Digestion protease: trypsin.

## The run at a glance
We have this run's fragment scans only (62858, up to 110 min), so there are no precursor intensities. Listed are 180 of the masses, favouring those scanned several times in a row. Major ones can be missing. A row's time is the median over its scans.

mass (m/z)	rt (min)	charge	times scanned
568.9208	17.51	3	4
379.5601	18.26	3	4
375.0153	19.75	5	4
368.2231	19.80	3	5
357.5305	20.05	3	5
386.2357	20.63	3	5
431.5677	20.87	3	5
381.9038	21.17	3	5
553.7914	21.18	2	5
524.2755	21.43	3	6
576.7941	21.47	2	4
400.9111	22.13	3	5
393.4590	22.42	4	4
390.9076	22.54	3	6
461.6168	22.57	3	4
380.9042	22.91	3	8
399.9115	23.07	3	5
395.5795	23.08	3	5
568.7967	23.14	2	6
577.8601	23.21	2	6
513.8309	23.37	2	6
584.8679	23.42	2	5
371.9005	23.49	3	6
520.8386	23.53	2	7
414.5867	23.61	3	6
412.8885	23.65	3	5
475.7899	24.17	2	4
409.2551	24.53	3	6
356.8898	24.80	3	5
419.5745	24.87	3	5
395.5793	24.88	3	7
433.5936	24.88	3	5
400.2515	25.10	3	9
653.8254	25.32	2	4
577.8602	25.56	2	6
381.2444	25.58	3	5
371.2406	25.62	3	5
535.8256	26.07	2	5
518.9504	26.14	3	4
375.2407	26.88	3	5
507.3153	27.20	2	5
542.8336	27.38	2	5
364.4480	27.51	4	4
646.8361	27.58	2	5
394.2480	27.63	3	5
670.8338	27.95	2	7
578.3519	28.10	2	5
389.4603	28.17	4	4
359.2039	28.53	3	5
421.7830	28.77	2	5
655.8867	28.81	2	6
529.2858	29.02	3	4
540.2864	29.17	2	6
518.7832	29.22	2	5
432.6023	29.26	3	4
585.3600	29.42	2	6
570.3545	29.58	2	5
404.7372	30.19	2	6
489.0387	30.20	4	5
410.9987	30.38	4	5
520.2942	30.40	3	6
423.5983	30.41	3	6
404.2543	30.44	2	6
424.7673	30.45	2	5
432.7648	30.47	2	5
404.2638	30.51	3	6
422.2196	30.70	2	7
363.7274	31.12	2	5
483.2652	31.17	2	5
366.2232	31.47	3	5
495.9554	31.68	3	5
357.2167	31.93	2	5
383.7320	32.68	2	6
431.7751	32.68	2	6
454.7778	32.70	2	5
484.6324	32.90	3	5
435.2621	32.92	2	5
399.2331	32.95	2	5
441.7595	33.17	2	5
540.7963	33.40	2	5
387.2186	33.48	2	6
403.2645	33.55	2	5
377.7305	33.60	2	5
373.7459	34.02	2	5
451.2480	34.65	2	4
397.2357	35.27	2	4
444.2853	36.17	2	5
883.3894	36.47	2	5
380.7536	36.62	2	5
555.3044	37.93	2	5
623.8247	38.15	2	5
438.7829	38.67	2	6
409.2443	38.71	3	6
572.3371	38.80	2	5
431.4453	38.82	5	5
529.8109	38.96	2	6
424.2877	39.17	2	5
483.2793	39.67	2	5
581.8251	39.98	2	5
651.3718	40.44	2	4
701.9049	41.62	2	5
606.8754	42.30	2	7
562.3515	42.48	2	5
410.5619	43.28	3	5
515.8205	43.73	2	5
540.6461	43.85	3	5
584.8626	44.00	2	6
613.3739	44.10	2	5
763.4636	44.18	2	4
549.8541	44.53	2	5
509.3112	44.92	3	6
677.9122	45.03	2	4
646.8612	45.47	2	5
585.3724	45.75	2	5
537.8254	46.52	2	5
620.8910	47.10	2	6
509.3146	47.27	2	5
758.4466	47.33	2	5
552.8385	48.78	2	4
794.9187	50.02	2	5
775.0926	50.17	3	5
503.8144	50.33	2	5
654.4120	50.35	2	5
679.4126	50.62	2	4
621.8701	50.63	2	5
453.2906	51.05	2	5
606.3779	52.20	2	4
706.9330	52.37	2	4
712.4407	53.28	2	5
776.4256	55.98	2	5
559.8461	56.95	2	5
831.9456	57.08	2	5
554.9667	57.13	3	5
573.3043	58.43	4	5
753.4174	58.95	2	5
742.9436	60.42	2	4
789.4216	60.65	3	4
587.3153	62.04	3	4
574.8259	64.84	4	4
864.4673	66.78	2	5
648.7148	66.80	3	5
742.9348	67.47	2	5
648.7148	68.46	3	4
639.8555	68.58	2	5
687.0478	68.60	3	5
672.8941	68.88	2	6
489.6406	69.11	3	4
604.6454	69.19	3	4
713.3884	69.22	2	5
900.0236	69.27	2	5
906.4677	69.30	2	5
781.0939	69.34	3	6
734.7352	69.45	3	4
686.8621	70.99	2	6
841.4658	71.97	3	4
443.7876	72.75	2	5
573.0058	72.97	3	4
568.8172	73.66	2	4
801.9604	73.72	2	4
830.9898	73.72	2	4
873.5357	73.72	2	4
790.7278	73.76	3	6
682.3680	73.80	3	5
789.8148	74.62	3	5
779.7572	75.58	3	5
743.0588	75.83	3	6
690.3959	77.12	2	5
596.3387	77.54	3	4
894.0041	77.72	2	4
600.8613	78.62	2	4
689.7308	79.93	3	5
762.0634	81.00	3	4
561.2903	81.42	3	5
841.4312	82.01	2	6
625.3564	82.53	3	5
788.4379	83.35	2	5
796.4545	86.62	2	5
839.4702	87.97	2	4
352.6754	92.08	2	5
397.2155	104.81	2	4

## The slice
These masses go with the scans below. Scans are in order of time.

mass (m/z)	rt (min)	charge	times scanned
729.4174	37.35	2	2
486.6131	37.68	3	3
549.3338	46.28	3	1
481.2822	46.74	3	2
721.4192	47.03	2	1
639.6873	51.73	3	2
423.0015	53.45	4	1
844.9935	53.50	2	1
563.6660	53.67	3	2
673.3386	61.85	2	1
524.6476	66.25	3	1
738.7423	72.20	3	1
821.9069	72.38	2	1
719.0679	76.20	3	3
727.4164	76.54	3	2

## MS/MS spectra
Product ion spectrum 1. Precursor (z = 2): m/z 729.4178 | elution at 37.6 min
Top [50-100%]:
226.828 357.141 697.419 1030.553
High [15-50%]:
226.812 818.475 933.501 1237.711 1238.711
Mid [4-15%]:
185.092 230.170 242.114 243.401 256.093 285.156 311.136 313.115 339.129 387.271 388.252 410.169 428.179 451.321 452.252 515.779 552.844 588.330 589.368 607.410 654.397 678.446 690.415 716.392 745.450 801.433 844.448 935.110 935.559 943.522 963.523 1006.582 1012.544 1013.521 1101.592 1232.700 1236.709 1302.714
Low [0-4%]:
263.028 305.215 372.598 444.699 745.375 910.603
Fragment matches: y1 (451.321) | y3 (607.410) | y4 (678.446) | y6 (935.559) | y7 (1006.582) | b1 (452.252) | b3-CH4SO (588.330) | b4-CH4SO (716.392) | b6-CH4SO (844.448) | b7-CH4SO (943.522) | precursor-CH4SO++ (697.419) | intact tag (305.215)
Assignment: (+304.21)-M(+15.99)AEQAGVK(+304.21) (probable, 90%)

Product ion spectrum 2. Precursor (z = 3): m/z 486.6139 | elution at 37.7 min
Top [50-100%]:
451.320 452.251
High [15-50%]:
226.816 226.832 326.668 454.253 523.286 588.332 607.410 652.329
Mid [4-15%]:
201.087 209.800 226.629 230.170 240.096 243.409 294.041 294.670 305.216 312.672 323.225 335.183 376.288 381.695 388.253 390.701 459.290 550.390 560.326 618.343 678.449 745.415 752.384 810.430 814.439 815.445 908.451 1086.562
The same neutral mass as scan 1, at another charge and at about the same time. Shared peaks include scan 1's b1, y1, y3 and y4.
Fragment matches: y1 (451.320) | y2 (550.390) | y3 (607.410) | y4 (678.449) | b1 (452.251) | b2 (523.286) | b3 (652.329) | b6 (908.451) | b2-CH4SO (459.290) | b3-CH4SO (588.332) | internal AE (201.087) | intact tag (305.216)
Assignment: (+304.21)-M(+15.99)AEQAGVK(+304.21) (confident, 99%)

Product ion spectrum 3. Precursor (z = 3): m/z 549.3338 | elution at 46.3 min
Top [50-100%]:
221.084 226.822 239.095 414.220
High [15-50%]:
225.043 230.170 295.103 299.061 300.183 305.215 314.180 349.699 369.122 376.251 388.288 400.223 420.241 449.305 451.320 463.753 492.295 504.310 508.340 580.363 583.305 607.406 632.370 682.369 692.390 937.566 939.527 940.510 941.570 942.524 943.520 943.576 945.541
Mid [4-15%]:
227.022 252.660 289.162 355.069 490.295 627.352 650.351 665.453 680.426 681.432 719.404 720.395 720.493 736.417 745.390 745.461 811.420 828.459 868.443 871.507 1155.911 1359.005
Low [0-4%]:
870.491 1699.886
Fragment matches: y1 (451.320) | y2 (508.340) | y3 (607.406) | y4 (720.493) | b2 (490.295) | b3 (627.352) | b3++ (314.180) | b4++ (349.699) | b5++ (414.220) | b6++ (463.753) | intact tag (305.215)
Assignment: (+304.21)-QGHAEVIVGK(+304.21) (confident, 99%)

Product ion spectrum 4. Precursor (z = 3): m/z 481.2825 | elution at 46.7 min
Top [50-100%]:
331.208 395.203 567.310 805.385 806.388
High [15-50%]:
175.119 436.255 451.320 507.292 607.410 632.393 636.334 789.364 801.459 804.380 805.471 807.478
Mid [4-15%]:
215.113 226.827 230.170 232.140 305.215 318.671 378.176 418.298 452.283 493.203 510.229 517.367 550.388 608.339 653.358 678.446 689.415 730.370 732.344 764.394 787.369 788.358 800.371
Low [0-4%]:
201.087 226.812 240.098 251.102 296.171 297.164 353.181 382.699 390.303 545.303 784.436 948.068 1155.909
Compared with scan 2, this peptide measures about 15.99 Da lighter. The peaks in common include scan 2's y1, y2, y3 and y4. Moved by the same mass: that scan's b1 to 436.255, b2 to 507.292, b3 to 636.334.
Fragment matches: y1 (451.320) | y2 (550.388) | y3 (607.410) | y4 (678.446) | b1 (436.255) | b2 (507.292) | b3 (636.334) | b4 (764.394) | a3 (608.339) | intact tag (305.215)
Assignment: (+304.21)-MAEQAGVK(+304.21) (confident, 99%)

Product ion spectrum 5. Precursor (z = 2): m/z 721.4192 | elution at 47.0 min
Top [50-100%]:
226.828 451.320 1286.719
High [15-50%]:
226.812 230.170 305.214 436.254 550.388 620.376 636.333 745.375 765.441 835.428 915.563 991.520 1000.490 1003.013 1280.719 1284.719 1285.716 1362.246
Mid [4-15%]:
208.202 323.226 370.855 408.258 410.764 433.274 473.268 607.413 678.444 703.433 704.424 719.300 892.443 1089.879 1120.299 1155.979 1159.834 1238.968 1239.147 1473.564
The same neutral mass as scan 4, in a different charge state and at about the same time. Shared peaks include that scan's b1, b3, y1, y2, y3 and y4.
Fragment matches: y1 (451.320) | y2 (550.388) | y3 (607.413) | y4 (678.444) | b1 (436.254) | b3 (636.333) | b5 (835.428) | b6 (892.443) | b7 (991.520) | a1 (408.258) | intact tag (305.214)
Assignment: (+304.21)-MAEQAGVK(+304.21) (confident, 99%)

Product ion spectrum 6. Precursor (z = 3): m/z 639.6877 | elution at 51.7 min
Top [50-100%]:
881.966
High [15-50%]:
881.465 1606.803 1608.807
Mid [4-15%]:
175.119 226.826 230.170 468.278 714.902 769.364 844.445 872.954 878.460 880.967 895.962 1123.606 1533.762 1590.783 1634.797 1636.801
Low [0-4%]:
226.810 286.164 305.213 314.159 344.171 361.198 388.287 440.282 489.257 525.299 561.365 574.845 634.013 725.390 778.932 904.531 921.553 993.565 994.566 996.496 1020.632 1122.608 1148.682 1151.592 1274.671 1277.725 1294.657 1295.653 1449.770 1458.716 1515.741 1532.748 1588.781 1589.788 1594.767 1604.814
Fragment matches: y1 (175.119) | y2 (361.198) | y3 (489.257) | y4 (921.553) | y5 (1020.632) | y6 (1148.682) | y6++ (574.845) | y7 (1277.725) | y9 (1449.770) | y9++ (725.390) | b1 (468.278) | b2 (525.299) | b4 (769.364) | b6 (996.496) | b7++ (714.902) | b8++ (778.932) | y2-NH3 (344.171) | y4-NH3 (904.531) | a1 (440.282) | precursor-NH3+++ (634.013) | intact tag (305.213)
Assignment: (+304.21)-YGDEQVK(+304.21)QWR (probable, 90%)

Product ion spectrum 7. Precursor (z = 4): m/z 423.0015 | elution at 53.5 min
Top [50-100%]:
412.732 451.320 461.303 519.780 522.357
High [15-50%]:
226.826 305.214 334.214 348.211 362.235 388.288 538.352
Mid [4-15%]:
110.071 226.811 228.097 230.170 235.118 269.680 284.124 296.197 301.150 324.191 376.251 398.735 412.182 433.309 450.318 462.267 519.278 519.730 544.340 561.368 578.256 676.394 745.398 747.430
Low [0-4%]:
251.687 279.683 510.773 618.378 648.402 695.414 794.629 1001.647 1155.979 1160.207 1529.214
Fragment matches: y1 (451.320) | y2 (538.352) | y2++ (269.680) | b1 (362.235) | b2 (461.303) | b4 (695.414) | b4++ (348.211) | b5++ (412.732) | b6++ (462.267) | b7++ (519.780) | b7-H2O++ (510.773) | a2 (433.309) | internal PH (235.118) | internal PHEVD (578.256) | immonium H (110.071) | intact tag (305.214)
Assignment: (+304.21)-GVPHEVDLSK(+304.21) (confident, 99%)

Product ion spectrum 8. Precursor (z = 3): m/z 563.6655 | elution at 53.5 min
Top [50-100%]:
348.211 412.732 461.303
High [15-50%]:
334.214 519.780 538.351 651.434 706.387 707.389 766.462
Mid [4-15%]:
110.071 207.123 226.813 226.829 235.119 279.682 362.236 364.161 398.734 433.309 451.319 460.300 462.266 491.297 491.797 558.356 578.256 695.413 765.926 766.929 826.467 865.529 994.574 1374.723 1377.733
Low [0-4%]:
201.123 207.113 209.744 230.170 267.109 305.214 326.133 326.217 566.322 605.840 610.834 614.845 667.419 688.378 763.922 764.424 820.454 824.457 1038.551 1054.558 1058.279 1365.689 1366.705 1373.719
Same neutral mass as scan 7, in a different charge state and at about the same time. Shared peaks include scan 7's b2, b4, b4++, b5++, b6++, b7++, y1 and y2.
Fragment matches: y1 (451.319) | y2 (538.351) | y3 (651.434) | y4 (766.462) | y5 (865.529) | y6 (994.574) | y7++ (566.322) | y8++ (614.845) | b1 (362.236) | b2 (461.303) | b3 (558.356) | b4 (695.413) | b4++ (348.211) | b5 (824.457) | b5++ (412.732) | b6++ (462.266) | b7 (1038.551) | b7++ (519.780) | y8-H2O++ (605.840) | b9-H2O++ (610.834) | a2 (433.309) | a4 (667.419) | internal LS (201.123) | internal PH-CO (207.123) | internal PH (235.119) | internal HE (267.109) | internal PHE (364.161) | internal PHEVD (578.256) | immonium H (110.071) | intact tag (305.214)
Assignment: (+304.21)-GVPHEVDLSK(+304.21) (confident, 99%)

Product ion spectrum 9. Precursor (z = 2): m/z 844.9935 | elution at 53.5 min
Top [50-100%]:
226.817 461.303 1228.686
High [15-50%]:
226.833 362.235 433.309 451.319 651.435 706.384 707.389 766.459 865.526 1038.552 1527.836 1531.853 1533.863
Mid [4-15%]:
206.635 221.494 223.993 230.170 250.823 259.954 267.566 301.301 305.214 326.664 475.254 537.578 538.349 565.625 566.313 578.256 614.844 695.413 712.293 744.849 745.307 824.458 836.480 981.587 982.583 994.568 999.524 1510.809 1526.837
The same neutral mass as scan 8, at another charge and at about the same time. Shared peaks include scan 8's y1, y2, y3, y4, y5, y6, y7++ and y8++.
Fragment matches: y1 (451.319) | y2 (538.349) | y3 (651.435) | y4 (766.459) | y5 (865.526) | y6 (994.568) | y7++ (566.313) | y8 (1228.686) | y8++ (614.844) | b1 (362.235) | b2 (461.303) | b4 (695.413) | b5 (824.458) | b7 (1038.552) | a2 (433.309) | precursor-NH3++ (836.480) | internal PHEVD (578.256) | intact tag (305.214)
Assignment: (+304.21)-GVPHEVDLSK(+304.21) (confident, 99%)

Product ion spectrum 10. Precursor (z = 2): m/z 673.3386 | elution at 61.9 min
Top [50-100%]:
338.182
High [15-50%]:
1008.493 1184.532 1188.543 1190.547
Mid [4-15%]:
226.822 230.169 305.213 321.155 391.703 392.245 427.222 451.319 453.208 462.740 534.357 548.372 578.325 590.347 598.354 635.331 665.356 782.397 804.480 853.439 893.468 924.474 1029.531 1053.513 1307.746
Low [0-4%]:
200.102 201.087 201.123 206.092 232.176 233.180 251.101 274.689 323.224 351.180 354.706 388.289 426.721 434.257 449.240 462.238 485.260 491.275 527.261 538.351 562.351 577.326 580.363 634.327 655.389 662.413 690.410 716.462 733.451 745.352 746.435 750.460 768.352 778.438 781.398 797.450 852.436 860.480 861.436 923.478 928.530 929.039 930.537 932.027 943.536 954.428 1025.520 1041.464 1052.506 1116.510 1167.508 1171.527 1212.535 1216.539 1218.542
Fragment matches: y2 (338.182) | y3 (453.208) | y6 (768.352) | y7 (954.428) | b1 (392.245) | b2 (578.325) | b3 (665.356) | b4 (778.438) | b5 (893.468) | b6 (1008.493) | y2-NH3 (321.155) | intact tag (305.213)
Assignment: (+304.21)-SWSIDDYR (confident, 98%)
Apparently also in the isolation window: (+304.21)-TNDFAAEVAAQM(+15.99)K(+304.21), 3+, precursor 674.03. Ions: y1 (451.319) | y2 (598.354) | b3 (635.331) | b4 (782.397) | y4 (797.450) | b5 (853.439) | b6 (924.474) | b7 (1053.513)

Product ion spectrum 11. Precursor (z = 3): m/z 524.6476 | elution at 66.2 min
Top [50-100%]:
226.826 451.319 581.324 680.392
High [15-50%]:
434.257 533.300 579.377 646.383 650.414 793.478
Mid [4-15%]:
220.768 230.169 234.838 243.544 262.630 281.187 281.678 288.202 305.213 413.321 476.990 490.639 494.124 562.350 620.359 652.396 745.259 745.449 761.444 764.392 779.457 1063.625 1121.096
Fragment matches: y1 (451.319) | y2 (579.377) | y3 (650.414) | y4 (779.457) | b1 (434.257) | b2 (581.324) | b3 (680.392) | b4 (793.478) | y2-NH3 (562.350) | y2-NH3++ (281.678) | y4-H2O (761.444) | a3 (652.396) | intact tag (305.213)
Assignment: (+304.21)-EFVIEAQK(+304.21) (confident, 99%)

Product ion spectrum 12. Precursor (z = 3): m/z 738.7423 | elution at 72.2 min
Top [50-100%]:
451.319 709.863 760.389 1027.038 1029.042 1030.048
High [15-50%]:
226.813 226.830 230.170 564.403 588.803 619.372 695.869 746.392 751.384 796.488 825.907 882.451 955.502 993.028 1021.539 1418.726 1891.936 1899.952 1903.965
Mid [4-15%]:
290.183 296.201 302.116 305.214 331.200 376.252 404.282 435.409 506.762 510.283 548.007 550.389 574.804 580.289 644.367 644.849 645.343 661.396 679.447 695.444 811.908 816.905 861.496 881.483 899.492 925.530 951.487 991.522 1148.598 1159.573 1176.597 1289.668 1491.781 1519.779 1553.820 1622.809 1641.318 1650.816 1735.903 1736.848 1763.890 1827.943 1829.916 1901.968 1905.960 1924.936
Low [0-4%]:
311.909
Fragment matches: y1 (451.319) | y2 (564.403) | y3 (695.444) | y4 (796.488) | y5 (925.530) | y11 (1553.820) | b1 (376.252) | b3 (661.396) | b3++ (331.200) | b8 (1176.597) | b8++ (588.803) | b9 (1289.668) | b9++ (645.343) | b10 (1418.726) | b10++ (709.863) | b11 (1519.779) | b11++ (760.389) | b12 (1650.816) | b12++ (825.907) | b13 (1763.890) | b13++ (882.451) | b3-NH3 (644.367) | b6-NH3 (899.492) | b8-NH3 (1159.573) | b8-NH3++ (580.289) | b11-H2O++ (751.384) | b12-H2O++ (816.905) | a8 (1148.598) | a11 (1491.781) | a12 (1622.809) | a13 (1735.903) | intact tag (305.214)
Assignment: (+304.21)-AERPASMELETMLK(+304.21) (confident, 99%)

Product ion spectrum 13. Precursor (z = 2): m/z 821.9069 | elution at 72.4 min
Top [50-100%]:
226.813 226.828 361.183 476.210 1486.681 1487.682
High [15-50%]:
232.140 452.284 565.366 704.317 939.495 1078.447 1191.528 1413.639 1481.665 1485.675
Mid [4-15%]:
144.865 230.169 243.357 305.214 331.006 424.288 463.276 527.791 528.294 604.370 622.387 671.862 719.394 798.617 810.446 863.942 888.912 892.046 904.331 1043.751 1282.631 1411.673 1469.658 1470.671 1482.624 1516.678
Fragment matches: y2 (232.140) | y3 (361.183) | y4 (476.210) | y6 (704.317) | y10 (1078.447) | y11 (1191.528) | b1 (452.284) | b2 (565.366) | b3 (622.387) | b5 (810.446) | b6 (939.495) | b9 (1282.631) | b10 (1411.673) | a1 (424.288) | intact tag (305.214)
Assignment: (+304.21)-FIGMGEIDDEGR (confident, 99%)

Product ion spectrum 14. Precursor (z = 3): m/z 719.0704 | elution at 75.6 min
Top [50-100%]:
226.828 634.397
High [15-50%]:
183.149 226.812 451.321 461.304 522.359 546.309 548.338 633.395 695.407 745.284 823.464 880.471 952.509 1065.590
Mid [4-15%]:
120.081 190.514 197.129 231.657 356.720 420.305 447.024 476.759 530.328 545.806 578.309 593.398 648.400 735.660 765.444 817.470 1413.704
Fragment matches: y1 (451.321) | y2 (522.359) | y3 (593.398) | y5 (765.444) | y6 (880.471) | y8++ (545.806) | b2 (461.304) | b3 (548.338) | b4 (695.407) | b5 (823.464) | b6 (952.509) | b7 (1065.590) | b3-H2O (530.328) | immonium F (120.081)
Assignment: (+304.21)-GVSFQELPIDGN(+0.98)AAK(+304.21) (probable, 95%)

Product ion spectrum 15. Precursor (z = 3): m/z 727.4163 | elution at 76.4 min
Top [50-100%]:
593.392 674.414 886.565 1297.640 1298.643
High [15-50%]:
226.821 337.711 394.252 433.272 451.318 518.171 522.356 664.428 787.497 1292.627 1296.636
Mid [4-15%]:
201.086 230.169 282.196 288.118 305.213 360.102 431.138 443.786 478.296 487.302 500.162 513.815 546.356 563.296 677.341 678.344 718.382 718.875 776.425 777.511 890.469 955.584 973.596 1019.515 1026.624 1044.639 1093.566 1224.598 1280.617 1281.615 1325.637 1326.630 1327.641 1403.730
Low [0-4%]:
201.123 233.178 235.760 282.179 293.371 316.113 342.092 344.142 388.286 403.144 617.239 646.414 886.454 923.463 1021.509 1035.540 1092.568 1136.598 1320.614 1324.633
Fragment matches: y1 (451.318) | y2 (522.356) | y3 (593.392) | y4 (664.428) | y5 (777.511) | b1 (433.272) | b2 (546.356) | b3 (674.414) | b4 (787.497) | b5 (886.565) | b6 (973.596) | b7 (1044.639) | b10 (1403.730) | b6-H2O (955.584) | b7-H2O (1026.624) | a3 (646.414) | internal AE (201.086) | internal SAE (288.118) | internal AED (316.113) | internal EDD-H2O (342.092) | internal DDL (344.142) | internal EDD (360.102) | internal SAED (403.144) | internal AEDD (431.138) | intact tag (305.213)
Assignment: (+304.21)-QLQLVSAEDDLAAAK(+304.21) (confident, 99%)

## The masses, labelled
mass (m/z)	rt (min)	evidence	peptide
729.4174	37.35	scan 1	(+304.21)-M(+15.99)AEQAGVK(+304.21)
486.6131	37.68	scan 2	(+304.21)-M(+15.99)AEQAGVK(+304.21)
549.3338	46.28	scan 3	(+304.21)-QGHAEVIVGK(+304.21)
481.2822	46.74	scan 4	(+304.21)-MAEQAGVK(+304.21)
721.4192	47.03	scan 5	(+304.21)-MAEQAGVK(+304.21)
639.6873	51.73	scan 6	(+304.21)-YGDEQVK(+304.21)QWR
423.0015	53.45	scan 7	(+304.21)-GVPHEVDLSK(+304.21)
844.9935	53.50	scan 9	(+304.21)-GVPHEVDLSK(+304.21)
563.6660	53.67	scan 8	(+304.21)-GVPHEVDLSK(+304.21)
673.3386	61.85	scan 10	(+304.21)-SWSIDDYR
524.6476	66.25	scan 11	(+304.21)-EFVIEAQK(+304.21)
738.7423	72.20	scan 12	(+304.21)-AERPASMELETMLK(+304.21)
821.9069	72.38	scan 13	(+304.21)-FIGMGEIDDEGR
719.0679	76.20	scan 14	(+304.21)-GVSFQELPIDGN(+0.98)AAK(+304.21)
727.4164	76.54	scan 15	(+304.21)-QLQLVSAEDDLAAAK(+304.21)